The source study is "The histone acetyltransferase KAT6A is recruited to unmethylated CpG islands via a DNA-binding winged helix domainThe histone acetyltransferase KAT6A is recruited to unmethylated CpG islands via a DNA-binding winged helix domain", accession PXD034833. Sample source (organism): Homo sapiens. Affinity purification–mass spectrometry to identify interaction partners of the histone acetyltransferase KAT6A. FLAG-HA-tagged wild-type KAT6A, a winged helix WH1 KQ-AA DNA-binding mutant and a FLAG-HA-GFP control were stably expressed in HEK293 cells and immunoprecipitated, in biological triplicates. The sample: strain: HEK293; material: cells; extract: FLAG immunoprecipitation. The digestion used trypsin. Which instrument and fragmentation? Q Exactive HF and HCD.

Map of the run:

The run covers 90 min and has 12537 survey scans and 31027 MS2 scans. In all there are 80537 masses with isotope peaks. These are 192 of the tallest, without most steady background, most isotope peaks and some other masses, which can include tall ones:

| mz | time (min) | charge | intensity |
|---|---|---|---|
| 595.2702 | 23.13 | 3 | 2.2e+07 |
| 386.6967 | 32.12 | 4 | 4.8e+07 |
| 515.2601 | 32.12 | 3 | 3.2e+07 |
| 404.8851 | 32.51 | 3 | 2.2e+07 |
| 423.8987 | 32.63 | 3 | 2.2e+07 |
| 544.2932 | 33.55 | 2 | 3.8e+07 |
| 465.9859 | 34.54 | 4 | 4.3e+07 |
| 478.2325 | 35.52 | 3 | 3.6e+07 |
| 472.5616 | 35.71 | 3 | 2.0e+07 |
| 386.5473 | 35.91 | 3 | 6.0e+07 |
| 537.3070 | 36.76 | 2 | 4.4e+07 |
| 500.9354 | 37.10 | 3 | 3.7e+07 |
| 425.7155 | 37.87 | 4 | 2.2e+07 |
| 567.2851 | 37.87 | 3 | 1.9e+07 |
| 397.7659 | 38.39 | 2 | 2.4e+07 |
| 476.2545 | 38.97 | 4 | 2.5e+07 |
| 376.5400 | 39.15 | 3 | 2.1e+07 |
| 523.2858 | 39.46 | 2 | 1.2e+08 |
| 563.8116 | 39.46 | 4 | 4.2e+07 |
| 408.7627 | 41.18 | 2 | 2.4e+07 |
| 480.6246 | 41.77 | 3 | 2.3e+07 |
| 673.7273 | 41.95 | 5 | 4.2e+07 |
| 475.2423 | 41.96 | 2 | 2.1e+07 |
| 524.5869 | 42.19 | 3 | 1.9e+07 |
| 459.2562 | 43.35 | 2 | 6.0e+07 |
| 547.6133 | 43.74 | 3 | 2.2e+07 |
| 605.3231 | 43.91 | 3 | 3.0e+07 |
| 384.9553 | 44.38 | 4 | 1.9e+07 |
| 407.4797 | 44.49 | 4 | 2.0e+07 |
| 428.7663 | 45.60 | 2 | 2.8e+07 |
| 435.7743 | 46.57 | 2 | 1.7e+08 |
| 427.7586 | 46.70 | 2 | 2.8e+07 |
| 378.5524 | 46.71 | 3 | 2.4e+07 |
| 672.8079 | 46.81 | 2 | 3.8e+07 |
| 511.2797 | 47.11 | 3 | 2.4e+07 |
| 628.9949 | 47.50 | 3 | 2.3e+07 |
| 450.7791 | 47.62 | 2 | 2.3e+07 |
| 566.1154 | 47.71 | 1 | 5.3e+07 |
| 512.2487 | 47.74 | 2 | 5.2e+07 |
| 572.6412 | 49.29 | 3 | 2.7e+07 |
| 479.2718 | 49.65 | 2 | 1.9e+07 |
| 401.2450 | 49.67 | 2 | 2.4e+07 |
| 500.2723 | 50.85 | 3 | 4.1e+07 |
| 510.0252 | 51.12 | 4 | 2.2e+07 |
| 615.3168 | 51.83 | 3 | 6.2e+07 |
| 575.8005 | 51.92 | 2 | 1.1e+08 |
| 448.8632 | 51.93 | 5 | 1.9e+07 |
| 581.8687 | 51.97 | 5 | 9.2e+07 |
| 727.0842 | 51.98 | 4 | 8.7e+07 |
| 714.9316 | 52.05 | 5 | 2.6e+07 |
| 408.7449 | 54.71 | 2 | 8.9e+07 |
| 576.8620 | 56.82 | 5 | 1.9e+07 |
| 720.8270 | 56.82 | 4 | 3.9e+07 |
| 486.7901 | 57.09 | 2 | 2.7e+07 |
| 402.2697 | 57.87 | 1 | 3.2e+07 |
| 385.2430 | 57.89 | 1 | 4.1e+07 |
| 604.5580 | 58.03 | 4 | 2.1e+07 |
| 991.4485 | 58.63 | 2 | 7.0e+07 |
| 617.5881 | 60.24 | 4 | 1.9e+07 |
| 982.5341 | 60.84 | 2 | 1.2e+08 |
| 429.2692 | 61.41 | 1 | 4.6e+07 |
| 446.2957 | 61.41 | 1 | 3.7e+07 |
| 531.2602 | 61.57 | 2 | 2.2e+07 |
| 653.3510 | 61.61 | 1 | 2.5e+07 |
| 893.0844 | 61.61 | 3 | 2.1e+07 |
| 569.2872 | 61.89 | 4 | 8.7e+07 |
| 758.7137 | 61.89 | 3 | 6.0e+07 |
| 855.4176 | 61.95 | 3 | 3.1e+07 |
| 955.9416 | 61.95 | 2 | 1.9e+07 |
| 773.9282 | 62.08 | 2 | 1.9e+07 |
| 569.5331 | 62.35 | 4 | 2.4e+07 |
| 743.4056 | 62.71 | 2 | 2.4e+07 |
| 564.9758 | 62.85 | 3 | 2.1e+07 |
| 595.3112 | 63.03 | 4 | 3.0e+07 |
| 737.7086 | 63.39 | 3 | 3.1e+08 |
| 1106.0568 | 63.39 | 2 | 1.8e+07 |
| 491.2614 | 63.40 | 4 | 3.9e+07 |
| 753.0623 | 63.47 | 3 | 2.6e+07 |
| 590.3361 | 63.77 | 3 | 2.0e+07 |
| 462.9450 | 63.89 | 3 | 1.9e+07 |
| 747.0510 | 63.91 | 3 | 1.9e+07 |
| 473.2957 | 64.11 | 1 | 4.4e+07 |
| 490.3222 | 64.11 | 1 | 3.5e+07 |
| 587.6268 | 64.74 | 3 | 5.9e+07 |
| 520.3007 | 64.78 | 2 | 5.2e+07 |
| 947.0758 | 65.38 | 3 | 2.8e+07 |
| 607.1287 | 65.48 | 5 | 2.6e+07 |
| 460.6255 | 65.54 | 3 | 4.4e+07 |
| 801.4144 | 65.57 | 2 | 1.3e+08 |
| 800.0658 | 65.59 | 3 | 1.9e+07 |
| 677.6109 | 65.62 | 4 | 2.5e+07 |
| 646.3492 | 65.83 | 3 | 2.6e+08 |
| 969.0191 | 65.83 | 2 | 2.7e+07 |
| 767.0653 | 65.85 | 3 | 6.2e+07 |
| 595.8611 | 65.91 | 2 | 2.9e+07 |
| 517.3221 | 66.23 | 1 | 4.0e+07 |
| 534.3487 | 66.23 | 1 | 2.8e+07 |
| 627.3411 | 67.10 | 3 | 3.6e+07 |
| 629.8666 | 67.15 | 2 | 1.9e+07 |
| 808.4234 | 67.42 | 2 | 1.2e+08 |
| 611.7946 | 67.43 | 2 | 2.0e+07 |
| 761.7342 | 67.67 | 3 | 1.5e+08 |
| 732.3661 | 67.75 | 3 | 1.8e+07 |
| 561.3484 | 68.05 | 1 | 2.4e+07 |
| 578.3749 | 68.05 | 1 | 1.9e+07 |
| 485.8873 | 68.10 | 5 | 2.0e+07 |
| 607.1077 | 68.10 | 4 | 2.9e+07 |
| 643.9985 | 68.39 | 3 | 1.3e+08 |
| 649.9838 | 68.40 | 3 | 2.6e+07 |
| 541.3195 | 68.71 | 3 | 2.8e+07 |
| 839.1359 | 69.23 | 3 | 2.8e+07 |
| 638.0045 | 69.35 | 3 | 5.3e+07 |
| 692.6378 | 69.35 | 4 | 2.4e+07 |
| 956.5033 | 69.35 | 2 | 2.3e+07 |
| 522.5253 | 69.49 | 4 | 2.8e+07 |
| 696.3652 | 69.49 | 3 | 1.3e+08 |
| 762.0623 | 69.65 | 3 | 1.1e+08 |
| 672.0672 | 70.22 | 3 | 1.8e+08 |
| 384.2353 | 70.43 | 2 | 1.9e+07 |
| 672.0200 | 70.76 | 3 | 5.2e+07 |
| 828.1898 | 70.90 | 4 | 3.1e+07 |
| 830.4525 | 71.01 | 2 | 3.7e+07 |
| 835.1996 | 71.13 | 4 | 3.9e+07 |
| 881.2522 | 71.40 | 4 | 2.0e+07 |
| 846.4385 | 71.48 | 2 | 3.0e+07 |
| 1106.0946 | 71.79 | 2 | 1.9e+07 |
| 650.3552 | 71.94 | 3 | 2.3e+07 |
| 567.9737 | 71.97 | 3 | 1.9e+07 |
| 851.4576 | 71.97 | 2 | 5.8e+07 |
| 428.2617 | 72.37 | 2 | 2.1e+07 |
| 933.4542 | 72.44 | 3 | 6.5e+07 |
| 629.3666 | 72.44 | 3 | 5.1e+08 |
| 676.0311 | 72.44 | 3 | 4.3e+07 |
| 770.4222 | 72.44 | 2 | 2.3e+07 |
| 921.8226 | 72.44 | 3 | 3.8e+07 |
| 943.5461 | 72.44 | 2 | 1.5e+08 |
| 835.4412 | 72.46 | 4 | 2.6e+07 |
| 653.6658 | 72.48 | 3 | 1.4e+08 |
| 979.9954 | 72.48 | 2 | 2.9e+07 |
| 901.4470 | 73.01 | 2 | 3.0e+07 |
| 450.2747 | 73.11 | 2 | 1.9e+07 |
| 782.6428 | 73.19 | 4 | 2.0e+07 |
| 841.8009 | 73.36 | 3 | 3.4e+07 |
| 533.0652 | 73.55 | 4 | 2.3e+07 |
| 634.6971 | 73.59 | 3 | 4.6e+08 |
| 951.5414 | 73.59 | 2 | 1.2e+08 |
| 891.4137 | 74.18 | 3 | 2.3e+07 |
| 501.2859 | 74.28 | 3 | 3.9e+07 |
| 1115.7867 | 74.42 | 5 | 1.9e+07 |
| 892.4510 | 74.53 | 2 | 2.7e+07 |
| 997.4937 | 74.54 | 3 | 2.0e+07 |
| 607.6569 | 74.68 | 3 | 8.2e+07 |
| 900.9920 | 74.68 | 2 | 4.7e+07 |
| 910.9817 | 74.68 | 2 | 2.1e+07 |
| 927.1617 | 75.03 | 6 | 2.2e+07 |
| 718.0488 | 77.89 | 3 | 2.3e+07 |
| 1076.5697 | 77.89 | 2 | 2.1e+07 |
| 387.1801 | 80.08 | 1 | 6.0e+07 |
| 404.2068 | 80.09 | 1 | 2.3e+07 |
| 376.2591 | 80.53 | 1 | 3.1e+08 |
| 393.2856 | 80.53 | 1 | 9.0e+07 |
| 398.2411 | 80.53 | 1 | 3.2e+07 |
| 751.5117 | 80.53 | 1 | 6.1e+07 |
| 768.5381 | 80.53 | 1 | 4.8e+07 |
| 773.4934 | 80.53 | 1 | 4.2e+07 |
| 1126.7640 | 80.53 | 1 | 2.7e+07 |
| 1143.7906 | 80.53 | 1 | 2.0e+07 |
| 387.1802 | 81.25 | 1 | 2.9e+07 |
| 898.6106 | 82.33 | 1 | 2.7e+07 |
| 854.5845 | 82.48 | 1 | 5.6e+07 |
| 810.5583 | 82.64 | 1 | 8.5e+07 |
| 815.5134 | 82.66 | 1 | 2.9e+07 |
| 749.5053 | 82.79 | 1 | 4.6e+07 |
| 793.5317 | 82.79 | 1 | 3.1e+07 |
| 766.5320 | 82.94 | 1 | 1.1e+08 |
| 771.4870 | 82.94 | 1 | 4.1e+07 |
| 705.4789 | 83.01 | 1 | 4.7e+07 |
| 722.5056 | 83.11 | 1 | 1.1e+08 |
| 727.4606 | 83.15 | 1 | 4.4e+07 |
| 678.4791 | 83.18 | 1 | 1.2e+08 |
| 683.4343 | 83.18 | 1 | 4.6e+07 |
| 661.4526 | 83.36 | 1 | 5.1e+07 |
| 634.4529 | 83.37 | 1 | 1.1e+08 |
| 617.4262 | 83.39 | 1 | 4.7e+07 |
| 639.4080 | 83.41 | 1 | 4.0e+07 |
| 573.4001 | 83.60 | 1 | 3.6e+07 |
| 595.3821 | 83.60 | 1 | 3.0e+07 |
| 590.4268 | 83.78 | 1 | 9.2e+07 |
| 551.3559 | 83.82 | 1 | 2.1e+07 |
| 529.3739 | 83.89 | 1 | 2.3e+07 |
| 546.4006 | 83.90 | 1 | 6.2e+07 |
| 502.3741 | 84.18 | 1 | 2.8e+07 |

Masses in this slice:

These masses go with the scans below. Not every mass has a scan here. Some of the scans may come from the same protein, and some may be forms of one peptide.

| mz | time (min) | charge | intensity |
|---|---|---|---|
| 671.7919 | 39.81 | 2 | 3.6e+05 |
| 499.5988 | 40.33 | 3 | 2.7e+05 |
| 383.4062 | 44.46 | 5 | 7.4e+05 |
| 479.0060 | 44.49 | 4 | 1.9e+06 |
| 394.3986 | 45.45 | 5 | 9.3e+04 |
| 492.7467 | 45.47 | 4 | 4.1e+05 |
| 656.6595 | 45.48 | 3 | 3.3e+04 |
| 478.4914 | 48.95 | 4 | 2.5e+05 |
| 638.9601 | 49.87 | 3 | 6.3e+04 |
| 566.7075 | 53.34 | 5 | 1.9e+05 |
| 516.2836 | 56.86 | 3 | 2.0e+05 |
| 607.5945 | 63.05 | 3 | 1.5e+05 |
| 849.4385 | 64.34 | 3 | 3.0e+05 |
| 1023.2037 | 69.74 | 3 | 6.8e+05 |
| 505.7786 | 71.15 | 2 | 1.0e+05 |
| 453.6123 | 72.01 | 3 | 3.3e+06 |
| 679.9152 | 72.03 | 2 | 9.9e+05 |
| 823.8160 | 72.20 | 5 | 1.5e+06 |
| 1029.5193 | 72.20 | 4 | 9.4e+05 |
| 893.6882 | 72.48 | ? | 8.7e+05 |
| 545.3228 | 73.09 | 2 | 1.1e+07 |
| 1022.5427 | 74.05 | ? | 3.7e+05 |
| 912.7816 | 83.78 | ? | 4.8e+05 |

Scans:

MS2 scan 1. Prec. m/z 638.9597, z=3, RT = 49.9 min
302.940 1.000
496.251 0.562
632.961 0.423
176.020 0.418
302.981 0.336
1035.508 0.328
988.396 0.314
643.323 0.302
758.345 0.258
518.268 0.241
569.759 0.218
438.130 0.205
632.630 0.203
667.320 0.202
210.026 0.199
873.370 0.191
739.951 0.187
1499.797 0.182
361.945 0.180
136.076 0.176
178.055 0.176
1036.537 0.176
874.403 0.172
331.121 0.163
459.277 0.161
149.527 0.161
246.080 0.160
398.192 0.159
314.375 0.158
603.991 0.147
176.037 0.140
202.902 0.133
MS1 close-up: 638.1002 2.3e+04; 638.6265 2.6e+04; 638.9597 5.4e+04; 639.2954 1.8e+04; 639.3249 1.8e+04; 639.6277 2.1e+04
Candidates:
  QAARQEELDDDFSYAR isolated at M+1 (prob. 90%)
Source protein: Gamma-tubulin complex component 6 (TUBGCP6, Q96RT7)
Peak assignments:
ion	m/z
y4	496.251
y8	988.396
y5	643.323
y6	758.345
b10-H2O 2+	569.759
b6-NH3	667.320
y7	873.370
imm. Y	136.076
b7-H2O 2+	398.192

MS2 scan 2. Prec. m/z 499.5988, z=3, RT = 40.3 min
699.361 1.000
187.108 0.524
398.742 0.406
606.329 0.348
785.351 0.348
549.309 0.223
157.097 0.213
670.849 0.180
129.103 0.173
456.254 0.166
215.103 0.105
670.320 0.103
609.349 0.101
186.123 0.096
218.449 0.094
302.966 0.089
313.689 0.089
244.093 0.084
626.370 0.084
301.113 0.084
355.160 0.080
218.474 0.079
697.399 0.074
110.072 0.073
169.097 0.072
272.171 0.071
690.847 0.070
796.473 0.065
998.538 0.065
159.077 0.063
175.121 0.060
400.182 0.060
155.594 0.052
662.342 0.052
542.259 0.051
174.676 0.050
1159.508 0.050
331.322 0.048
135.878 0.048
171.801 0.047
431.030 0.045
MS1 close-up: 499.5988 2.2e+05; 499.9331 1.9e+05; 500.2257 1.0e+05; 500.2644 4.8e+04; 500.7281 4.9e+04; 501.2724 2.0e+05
Candidates:
  VGENVSDVAPTRPR (prob. 99%)
Source protein: Gamma-tubulin complex component 6 (TUBGCP6, Q96RT7)
Peak assignments:
ion	m/z
y13 2+	699.361
int(VS)	187.108
y7 2+	398.742
y11 2+	606.329
y10 2+	549.309
b2	157.097
y12 2+	670.849
a2	129.103
y8 2+	456.254
int(DV)	215.103
y5-NH3	609.349
y5 2+	313.689
int(EN)	244.093
y5	626.370
int(GEN)	301.113
y6	697.399
int(AP)	169.097
y2	272.171
y13-NH3 2+	690.847
y7	796.473
y9	998.538
y1	175.121
b4	400.182
y12-NH3 2+	662.342

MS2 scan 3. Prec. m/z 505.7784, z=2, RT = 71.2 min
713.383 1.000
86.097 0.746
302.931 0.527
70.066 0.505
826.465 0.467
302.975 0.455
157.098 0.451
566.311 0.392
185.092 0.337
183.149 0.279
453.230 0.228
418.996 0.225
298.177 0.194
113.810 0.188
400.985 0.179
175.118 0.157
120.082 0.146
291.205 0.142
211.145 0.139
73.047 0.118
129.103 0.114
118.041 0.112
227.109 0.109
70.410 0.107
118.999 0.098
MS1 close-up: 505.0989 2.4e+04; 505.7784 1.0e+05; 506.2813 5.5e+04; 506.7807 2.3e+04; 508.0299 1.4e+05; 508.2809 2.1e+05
Candidates:
  SPLFIFMR (prob. 99%)
Source protein: Bcl-2-like protein 11 (BCL2L11, O43521)
Peak assignments:
ion	m/z
y5	713.383
imm. L/I	86.097
imm. P	70.066
y6	826.465
a2	157.098
y4	566.311
b2	185.092
int(PL-CO)	183.149
y3	453.230
b3	298.177
y1	175.118
imm. F	120.082
int(PL)	211.145

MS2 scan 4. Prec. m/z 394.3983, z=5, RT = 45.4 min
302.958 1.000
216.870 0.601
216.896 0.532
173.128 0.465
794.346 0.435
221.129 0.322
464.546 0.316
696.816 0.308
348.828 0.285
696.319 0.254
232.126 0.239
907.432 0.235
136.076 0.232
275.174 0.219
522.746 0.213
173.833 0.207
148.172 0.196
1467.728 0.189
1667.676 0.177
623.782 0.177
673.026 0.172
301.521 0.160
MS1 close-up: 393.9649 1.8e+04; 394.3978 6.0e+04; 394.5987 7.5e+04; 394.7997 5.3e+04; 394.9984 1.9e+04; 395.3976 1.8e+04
Candidates:
  TFKTVFAEHISDEC[Carbamidomethyl]KR (prob. 90%)
Source protein: Large ribosomal subunit protein uL3 (RPL3, P39023)
Peak assignments:
ion	m/z
y6	794.346
a2	221.129
y11 3+	464.546
y11 2+ M+1	696.816
y8 3+	348.828
y11 2+	696.319
y3 2+	232.126
y7	907.432
y8 2+	522.746

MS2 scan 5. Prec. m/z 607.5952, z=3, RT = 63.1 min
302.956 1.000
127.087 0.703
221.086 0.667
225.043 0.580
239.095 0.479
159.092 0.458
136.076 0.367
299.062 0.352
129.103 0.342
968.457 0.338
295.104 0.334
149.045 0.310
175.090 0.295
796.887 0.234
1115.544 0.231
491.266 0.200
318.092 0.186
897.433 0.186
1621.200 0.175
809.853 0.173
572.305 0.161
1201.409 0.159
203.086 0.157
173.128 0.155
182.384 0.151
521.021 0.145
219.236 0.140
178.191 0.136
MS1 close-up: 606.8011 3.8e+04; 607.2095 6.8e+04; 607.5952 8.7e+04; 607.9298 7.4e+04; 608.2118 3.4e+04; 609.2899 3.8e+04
Candidates:
  AMDSDWFAENYMGRK (prob. 90%)
Source protein: Trifunctional enzyme subunit beta, mitochondrial (HADHB, P55084)
Peak assignments:
ion	m/z
imm. W	159.092
imm. Y	136.076
y1-H2O	129.103
y8	968.457
a2	175.090
y9	1115.544
int(DSD)	318.092
y7	897.433
y13 2+	809.853
b2	203.086

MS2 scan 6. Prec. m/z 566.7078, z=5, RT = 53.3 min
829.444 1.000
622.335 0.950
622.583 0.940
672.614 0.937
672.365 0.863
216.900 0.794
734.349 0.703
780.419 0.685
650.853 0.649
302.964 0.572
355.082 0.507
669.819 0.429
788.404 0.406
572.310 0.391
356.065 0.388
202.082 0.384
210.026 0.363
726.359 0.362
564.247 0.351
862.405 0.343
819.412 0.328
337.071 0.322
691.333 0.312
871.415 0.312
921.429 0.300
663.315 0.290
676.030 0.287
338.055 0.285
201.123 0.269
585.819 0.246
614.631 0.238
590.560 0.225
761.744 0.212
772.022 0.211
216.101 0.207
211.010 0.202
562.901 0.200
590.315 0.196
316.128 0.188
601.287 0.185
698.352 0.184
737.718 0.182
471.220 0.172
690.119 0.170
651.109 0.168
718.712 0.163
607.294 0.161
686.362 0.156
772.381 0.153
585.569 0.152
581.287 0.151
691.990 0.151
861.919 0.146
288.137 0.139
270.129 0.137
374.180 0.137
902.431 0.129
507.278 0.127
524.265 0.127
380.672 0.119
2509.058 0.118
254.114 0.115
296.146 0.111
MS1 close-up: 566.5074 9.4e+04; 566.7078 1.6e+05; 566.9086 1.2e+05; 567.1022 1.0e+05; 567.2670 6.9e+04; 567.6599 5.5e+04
Candidates: no confident match

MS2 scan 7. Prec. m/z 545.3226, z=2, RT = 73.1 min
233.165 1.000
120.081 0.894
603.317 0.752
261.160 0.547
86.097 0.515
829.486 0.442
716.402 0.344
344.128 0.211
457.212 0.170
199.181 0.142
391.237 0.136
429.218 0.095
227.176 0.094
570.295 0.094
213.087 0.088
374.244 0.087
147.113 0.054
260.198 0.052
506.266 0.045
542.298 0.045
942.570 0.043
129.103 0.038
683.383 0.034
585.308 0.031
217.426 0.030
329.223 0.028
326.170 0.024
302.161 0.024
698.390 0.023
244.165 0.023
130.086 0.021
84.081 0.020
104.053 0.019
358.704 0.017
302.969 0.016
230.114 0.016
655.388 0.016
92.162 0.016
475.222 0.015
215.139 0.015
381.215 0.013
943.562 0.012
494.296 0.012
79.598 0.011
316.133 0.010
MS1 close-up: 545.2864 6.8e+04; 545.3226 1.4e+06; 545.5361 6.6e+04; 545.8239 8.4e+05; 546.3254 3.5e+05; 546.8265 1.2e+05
Candidates:
  FLILPDMLK (prob. 99%)
Source protein: Small nuclear ribonucleoprotein Sm D3 (SNRPD3, P62318)
Peak assignments:
ion	m/z
a2	233.165
imm. F	120.081
y5	603.317
b2	261.160
imm. L/I	86.097
y7	829.486
y6	716.402
int(PDM)	344.128
int(LPDM)	457.212
int(LI-CO)	199.181
y3	391.237
int(LI)	227.176
int(PD)	213.087
b3	374.244
y1	147.113
y2	260.198
y4	506.266
y8	942.570
y1-H2O	129.103
y5-H2O	585.308
int(LPD)	326.170
y5 2+	302.161
y6-H2O	698.390
y1-NH3	130.086
imm. K-NH3	84.081
imm. M	104.053
y6 2+	358.704

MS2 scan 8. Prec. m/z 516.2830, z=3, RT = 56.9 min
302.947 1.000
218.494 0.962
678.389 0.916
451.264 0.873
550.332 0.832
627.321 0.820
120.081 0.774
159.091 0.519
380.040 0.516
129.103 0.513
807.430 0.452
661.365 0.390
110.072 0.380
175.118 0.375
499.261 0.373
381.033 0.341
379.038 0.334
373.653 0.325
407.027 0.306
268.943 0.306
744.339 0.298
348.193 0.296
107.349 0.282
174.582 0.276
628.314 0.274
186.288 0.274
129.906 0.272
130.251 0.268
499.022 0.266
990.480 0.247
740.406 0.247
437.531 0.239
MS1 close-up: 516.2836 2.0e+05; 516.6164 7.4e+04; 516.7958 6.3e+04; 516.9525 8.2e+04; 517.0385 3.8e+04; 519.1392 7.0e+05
Candidates:
  DGRVAQLEQVYIR (prob. 99%)
Source protein: Small nuclear ribonucleoprotein Sm D3 (SNRPD3, P62318)
Peak assignments:
ion	m/z
y5	678.389
y3	451.264
y4	550.332
b6	627.321
y6	807.430
y5-NH3	661.365
y1	175.118
b5	499.261
b7	740.406

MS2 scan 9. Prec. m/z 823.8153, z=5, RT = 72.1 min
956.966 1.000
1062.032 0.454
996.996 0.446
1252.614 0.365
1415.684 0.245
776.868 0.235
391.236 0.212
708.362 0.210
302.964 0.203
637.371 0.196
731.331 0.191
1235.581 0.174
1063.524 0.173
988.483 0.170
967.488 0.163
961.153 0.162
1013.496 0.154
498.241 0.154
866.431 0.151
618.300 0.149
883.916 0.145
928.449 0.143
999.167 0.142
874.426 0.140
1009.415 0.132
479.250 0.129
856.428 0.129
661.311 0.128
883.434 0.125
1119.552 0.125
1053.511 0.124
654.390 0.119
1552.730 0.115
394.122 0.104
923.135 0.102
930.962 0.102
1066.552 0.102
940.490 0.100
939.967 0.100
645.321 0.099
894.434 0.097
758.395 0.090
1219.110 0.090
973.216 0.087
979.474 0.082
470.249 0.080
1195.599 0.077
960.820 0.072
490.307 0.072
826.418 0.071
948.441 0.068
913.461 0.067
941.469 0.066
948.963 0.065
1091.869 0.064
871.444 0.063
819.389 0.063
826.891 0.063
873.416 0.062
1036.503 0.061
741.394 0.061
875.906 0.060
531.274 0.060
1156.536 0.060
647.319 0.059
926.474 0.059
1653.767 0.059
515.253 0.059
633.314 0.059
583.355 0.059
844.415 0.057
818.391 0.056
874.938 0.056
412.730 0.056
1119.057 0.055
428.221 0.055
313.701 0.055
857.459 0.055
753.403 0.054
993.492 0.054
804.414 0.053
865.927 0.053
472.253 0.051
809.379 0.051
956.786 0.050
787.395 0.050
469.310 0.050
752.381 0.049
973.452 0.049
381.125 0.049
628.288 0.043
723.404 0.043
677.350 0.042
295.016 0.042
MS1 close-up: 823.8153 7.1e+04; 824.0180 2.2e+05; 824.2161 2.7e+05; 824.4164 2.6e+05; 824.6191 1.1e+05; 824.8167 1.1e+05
Candidates:
  LIKNNASTDYDLSDKSINPLGGFVHYGEVTNDFVMLK (prob. 99%)
Source protein: Large ribosomal subunit protein uL3 (RPL3, P39023)
Peak assignments:
ion	m/z
y17 2+	956.966
y19 2+	1062.032
b18 2+	996.996
y11	1252.614
y12	1415.684
y13 2+	776.868
y3	391.236
y19 3+	708.362
y5	637.371
b11	1235.581
b18-NH3 2+	988.483
y8	967.488
y26 3+ M+1	961.153
y18 2+	1013.496
y7	866.431
b11 2+	618.300
y16 2+	928.449
y27 3+	999.167
b16-H2O 2+	874.426
b9 2+	479.250
b16 2+	883.434
y20 2+ M+1	1119.552
y28 3+	1053.511
b6	654.390
y13	1552.730
int(DYD)	394.122
y25 3+	923.135
b17-H2O 2+	930.962
y9	1066.552
b9-NH3	940.490
b17 2+	939.967
y22 2+	1219.110
b9-H2O 2+	470.249
y10	1195.599
y26 3+	960.820
y4	490.307
y14 2+	826.418
y17-NH3 2+	948.441
y29 3+	1091.869
b19-H2O 2+	1036.503
b5	583.355
b8-H2O 2+	412.730
y20 2+	1119.057
int(KNNA)	428.221
int(PLGGF)	472.253
b4	469.310
b7-H2O	723.404

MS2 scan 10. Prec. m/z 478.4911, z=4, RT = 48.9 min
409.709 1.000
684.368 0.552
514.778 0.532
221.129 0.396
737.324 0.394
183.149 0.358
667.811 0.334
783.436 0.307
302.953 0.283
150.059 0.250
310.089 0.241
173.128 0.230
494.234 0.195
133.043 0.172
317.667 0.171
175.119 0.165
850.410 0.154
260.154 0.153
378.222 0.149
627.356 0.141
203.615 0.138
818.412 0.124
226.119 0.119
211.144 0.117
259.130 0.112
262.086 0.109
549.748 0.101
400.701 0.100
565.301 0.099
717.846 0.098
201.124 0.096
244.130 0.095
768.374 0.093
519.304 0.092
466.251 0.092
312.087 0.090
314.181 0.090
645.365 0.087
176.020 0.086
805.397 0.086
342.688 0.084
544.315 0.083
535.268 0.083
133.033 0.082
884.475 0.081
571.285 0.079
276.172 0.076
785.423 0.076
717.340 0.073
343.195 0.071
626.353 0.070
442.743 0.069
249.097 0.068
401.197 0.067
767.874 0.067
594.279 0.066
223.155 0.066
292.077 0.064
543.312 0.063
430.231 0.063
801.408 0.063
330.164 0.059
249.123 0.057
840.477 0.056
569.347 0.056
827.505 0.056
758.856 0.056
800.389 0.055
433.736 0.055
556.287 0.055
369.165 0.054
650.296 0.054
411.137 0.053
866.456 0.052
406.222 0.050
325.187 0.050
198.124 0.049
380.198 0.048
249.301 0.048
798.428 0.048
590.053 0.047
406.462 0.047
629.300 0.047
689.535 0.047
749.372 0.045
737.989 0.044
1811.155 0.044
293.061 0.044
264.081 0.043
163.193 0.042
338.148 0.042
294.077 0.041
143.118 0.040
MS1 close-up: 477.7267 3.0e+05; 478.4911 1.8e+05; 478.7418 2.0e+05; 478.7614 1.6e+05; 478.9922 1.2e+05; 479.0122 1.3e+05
Compared with scan 4, this peptide measures about 57.02 Da lighter. Moved by the same mass, divided by the ion's charge: that scan's y3 2+ to 203.615, y6 to 737.324, y7 to 850.410, y8 2+ to 494.234, y11 2+ to 667.811.
Candidates:
  TFKTVFAEHISDECKR (prob. 99%)
Source protein: Large ribosomal subunit protein uL3 (RPL3, P39023)
Peak assignments:
ion	m/z
a2	221.129
y6	737.324
y11 2+	667.811
y8 2+	494.234
y1	175.119
y7	850.410
y3 2+	203.615
y4-H2O 2+	259.130
y9-H2O 2+	549.748
y12 2+ M+1	717.846
y13 2+ M+1	768.374
y4	535.268
y12 2+	717.340
y13 2+	767.874
y10 2+	594.279
b2	249.123
y13-H2O 2+	758.856
y6 2+	369.165
y5	650.296
y3	406.222
int(AEH)	338.148

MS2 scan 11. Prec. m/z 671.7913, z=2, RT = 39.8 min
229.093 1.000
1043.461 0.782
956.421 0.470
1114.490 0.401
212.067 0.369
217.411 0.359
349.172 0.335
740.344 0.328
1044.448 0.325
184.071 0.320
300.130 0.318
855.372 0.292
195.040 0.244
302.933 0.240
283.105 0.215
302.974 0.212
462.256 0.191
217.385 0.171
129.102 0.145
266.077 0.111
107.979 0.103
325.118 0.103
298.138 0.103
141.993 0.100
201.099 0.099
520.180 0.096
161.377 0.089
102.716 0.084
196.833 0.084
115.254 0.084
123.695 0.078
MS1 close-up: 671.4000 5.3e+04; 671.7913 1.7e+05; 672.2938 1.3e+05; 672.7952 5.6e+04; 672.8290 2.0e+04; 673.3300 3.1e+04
Candidates:
  NNASTDYDLSDK (prob. 99%)
Source protein: Large ribosomal subunit protein uL3 (RPL3, P39023)
Peak assignments:
ion	m/z
b2	229.093
y9	1043.461
y8	956.421
y10	1114.490
b2-NH3	212.067
y3	349.172
y6	740.344
b3	300.130
y7	855.372
b3-NH3	283.105
y4	462.256
y1-H2O	129.102
a2	201.099

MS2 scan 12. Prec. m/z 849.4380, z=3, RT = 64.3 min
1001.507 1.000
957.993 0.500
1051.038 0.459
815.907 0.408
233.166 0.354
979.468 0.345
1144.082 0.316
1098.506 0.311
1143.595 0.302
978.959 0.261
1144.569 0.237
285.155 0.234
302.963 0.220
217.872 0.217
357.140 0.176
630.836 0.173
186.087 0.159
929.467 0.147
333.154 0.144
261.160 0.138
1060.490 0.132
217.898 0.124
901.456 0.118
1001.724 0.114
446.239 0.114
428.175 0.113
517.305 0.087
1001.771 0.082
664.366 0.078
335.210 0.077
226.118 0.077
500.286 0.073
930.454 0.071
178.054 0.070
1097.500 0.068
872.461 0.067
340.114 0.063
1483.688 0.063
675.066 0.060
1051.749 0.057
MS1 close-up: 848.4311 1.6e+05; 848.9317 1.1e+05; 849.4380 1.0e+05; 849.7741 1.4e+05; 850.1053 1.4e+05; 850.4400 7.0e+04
Candidates:
  LFGQVSGGGLPTGDYASEIAPTRPR (prob. 90%)
Source protein: Gamma-tubulin complex component 6 (TUBGCP6, Q96RT7)
Peak assignments:
ion	m/z
y20 2+	1001.507
y19 2+	957.993
y21 2+	1051.038
y15 2+	815.907
a2	233.166
y23 2+	1143.595
int(GQV)	285.155
y11 2+	630.836
int(GQ)	186.087
y18 2+	929.467
int(FGQ)	333.154
b2	261.160
b4	446.239
y16 2+	872.461

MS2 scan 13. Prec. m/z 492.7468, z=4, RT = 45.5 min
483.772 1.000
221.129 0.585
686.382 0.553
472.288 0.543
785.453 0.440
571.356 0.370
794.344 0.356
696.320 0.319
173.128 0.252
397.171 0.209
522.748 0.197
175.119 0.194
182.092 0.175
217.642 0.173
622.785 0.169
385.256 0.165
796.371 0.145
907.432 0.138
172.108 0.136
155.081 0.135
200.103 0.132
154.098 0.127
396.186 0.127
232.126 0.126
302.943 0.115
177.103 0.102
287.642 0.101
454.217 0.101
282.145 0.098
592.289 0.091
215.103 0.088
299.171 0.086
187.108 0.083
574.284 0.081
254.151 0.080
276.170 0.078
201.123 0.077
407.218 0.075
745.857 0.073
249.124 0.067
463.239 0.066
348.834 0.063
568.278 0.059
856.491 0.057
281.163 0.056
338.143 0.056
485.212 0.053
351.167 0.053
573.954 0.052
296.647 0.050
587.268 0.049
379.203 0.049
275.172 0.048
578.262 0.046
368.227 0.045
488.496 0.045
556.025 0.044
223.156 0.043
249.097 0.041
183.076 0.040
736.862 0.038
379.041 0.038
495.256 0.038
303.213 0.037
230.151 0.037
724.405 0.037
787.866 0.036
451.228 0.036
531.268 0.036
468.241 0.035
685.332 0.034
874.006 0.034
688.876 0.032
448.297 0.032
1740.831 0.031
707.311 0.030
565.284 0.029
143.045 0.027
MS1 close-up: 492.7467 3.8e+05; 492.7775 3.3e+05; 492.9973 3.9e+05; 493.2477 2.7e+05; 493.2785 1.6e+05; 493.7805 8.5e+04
Same neutral mass as scan 4, at another charge and at about the same time. The peaks in common include scan 4's y3 2+, y6, y7, y8 2+, y8 3+ and y11 2+.
Candidates:
  TFKTVFAEHISDEC[Carbamidomethyl]KR (prob. 99%)
Source protein: Large ribosomal subunit protein uL3 (RPL3, P39023)
Peak assignments:
ion	m/z
a2	221.129
y6	794.344
y11 2+	696.320
y8 2+	522.748
y1	175.119
y10 2+	622.785
y13 2+	796.371
y7	907.432
y3 2+	232.126
y4-H2O 2+	287.642
y7 2+	454.217
y4	592.289
y4-H2O	574.284
y12 2+	745.857
b2	249.124
y3	463.239
y8 3+	348.834
int(AEH)	338.143
int(FAEH)	485.212
y14 3+	573.954
y4 2+	296.647
y9 2+	587.268
y9-H2O 2+	578.262
parent-NH3 4+	488.496
y12-H2O 2+	736.862
y2	303.213
b6	724.405
y13-NH3 2+	787.866
int(AEHI)	451.228
b9 2+	531.268
y5	707.311

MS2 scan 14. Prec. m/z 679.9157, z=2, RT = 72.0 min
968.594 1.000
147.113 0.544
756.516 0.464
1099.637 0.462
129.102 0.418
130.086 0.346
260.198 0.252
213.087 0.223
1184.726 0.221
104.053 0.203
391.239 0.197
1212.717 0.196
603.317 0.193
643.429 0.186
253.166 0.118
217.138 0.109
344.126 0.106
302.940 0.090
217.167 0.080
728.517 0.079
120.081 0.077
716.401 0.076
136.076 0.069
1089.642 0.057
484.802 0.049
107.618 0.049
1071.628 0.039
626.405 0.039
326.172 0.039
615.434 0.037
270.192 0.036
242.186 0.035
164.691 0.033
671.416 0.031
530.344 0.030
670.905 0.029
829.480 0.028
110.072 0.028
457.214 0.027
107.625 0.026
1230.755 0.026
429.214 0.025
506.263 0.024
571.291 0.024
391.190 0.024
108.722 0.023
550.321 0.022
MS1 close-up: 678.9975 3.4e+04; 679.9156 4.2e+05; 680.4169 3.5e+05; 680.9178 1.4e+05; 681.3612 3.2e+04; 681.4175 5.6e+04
Relative to scan 7, the neutral mass is about 269.19 Da heavier. Recurring here: that scan's y1, y2, y3, y4, y5, y6 and y7. Shifted by that mass: scan 7's b2 to 530.344 (b4 here), b3 to 643.429 (b5 here).
Candidates:
  IRFLILPDMLK (prob. 99%)
Source protein: Small nuclear ribonucleoprotein Sm D3 (SNRPD3, P62318)
Peak assignments:
ion	m/z
b8	968.594
y1	147.113
b6	756.516
b9	1099.637
y1-H2O	129.102
y1-NH3	130.086
y2	260.198
int(PD)	213.087
a10	1184.726
imm. M	104.053
y3	391.239
b10	1212.717
y5	603.317
b5	643.429
b2-NH3	253.166
int(PDM)	344.126
a6	728.517
imm. F	120.081
y6	716.401
y9	1089.642
b8 2+	484.802
y9-H2O	1071.628
b5-NH3	626.405
int(LPD)	326.172
a5	615.434
b2	270.192
y2-H2O	242.186
b4	530.344
parent-H2O 2+	670.905
y7	829.480
int(LPDM)	457.214
y4	506.263
b9 2+	550.321

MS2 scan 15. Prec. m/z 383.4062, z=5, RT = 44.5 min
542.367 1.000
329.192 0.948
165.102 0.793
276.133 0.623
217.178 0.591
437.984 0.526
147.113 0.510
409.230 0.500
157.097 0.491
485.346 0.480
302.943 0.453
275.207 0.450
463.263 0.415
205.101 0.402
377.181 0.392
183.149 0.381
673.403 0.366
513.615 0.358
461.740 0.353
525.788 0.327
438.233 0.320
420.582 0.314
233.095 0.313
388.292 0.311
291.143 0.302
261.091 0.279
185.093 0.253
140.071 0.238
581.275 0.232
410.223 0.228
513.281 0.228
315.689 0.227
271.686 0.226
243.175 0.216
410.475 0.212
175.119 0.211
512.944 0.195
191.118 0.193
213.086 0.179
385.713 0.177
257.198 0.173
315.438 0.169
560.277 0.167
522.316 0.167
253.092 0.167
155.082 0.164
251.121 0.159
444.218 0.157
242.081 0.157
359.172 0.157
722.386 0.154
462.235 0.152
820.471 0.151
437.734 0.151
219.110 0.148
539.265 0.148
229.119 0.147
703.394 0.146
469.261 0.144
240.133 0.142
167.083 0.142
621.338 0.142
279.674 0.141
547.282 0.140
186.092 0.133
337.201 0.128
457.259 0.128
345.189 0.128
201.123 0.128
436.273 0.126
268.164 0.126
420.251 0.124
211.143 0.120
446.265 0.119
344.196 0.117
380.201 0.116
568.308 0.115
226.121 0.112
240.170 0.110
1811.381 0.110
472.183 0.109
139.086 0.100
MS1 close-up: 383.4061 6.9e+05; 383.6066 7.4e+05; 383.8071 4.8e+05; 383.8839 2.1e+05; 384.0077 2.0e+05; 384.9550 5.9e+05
Candidates:
  FQTMEEKKAFMGPLKK (prob. 99%)
Source protein: Large ribosomal subunit protein uL3 (RPL3, P39023)
Peak assignments:
ion	m/z
y5	542.367
b2	276.133
y1	147.113
y4	485.346
y2	275.207
b3	377.181
y6	673.403
y13 3+ M+2	513.615
y3	388.292
y13 3+ M+1	513.281
y5 2+	271.686
y4 2+	243.175
y13 3+	512.944
y2-H2O	257.198
b3-H2O	359.172
y7	820.471
y12 2+	703.394
y12 3+	469.261
y6 2+	337.201
int(GPL)	268.164
y8 2+	446.265

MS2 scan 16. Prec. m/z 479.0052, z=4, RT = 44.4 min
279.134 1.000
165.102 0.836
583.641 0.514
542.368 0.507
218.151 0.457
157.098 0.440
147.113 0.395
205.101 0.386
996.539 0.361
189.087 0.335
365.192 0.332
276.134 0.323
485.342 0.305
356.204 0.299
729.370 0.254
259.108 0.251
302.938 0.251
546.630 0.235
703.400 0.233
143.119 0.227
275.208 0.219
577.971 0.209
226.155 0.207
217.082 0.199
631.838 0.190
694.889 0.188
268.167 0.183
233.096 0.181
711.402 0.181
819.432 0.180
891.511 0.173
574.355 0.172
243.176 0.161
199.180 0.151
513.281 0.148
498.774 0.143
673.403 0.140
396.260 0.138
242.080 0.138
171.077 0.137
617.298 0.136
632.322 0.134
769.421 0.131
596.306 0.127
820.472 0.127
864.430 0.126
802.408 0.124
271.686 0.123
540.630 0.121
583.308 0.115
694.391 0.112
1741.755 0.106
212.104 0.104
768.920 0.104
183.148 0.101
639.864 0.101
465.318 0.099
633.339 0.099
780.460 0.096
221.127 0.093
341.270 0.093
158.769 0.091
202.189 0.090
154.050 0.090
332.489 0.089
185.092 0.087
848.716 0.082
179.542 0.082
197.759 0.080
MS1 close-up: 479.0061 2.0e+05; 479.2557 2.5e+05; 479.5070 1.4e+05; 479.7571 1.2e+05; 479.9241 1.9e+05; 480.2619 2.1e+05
Same neutral mass as scan 15, in a different charge state and at about the same time. Shared peaks include scan 15's y2, y4, y4 2+, y5, y5 2+, y6, y7 and y12 2+.
Candidates:
  FQTMEEKKAFMGPLKK (prob. 99%)
Source protein: Large ribosomal subunit protein uL3 (RPL3, P39023)
Peak assignments:
ion	m/z
y5	542.368
y1	147.113
b2	276.134
y4	485.342
b2-NH3	259.108
y14 3+	546.630
y12 2+	703.400
y2	275.208
y12-NH3 2+	694.889
int(GPL)	268.167
y14 2+	819.432
y8	891.511
y10 2+	574.355
y4 2+	243.176
y6	673.403
int(GPLK)	396.260
y13 2+ M+1	769.421
y7	820.472
y5 2+	271.686
y12-H2O 2+	694.391
y13 2+	768.920

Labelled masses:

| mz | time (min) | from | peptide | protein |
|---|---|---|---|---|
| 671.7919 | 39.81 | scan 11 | NNASTDYDLSDK | RPL3 |
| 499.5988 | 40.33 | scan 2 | VGENVSDVAPTRPR | TUBGCP6 |
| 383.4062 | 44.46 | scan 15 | FQTMEEKKAFMGPLKK | RPL3 |
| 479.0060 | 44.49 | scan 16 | FQTMEEKKAFMGPLKK | RPL3 |
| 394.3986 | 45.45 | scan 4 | TFKTVFAEHISDEC[Carbamidomethyl]KR | RPL3 |
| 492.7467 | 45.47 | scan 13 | TFKTVFAEHISDEC[Carbamidomethyl]KR | RPL3 |
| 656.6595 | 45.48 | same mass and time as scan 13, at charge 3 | TFKTVFAEHISDEC[Carbamidomethyl]KR | RPL3 |
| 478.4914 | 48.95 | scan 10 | TFKTVFAEHISDECKR | RPL3 |
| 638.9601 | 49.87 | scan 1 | QAARQEELDDDFSYAR isolated at M+1 | TUBGCP6 |
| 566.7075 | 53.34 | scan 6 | unlabelled | - |
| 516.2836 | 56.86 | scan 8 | DGRVAQLEQVYIR | SNRPD3 |
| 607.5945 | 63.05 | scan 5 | AMDSDWFAENYMGRK | HADHB |
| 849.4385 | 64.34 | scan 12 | LFGQVSGGGLPTGDYASEIAPTRPR | TUBGCP6 |
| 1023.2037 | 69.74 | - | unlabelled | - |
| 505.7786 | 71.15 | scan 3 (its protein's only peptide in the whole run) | SPLFIFMR | BCL2L11 (rests on one peptide) |
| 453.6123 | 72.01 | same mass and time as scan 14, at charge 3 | IRFLILPDMLK | SNRPD3 |
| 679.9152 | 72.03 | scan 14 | IRFLILPDMLK | SNRPD3 |
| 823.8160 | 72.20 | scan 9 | LIKNNASTDYDLSDKSINPLGGFVHYGEVTNDFVMLK | RPL3 |
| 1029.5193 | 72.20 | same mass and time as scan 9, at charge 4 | LIKNNASTDYDLSDKSINPLGGFVHYGEVTNDFVMLK | RPL3 |
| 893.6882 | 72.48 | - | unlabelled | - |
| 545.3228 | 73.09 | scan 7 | FLILPDMLK | SNRPD3 |
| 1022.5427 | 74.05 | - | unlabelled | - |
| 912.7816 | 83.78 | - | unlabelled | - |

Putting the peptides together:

- Scans 1, 2 and 12: 3 peptides of Gamma-tubulin complex component 6 (TUBGCP6, Q96RT7). These scans cover residues 721-736, 1025-1049 and 1117-1130 of its 1819 residues.
- Scans 4, 9, 10, 11, 13, 15 and 16: 4 peptides of Large ribosomal subunit protein uL3 (RPL3, P39023). These scans cover residues 101-116, 298-334 and 379-394 of its 403 residues.
- Scans 7, 8 and 14: 3 peptides of Small nuclear ribonucleoprotein Sm D3 (SNRPD3, P62318). These scans cover residues 52-64 and 68-78 of its 126 residues.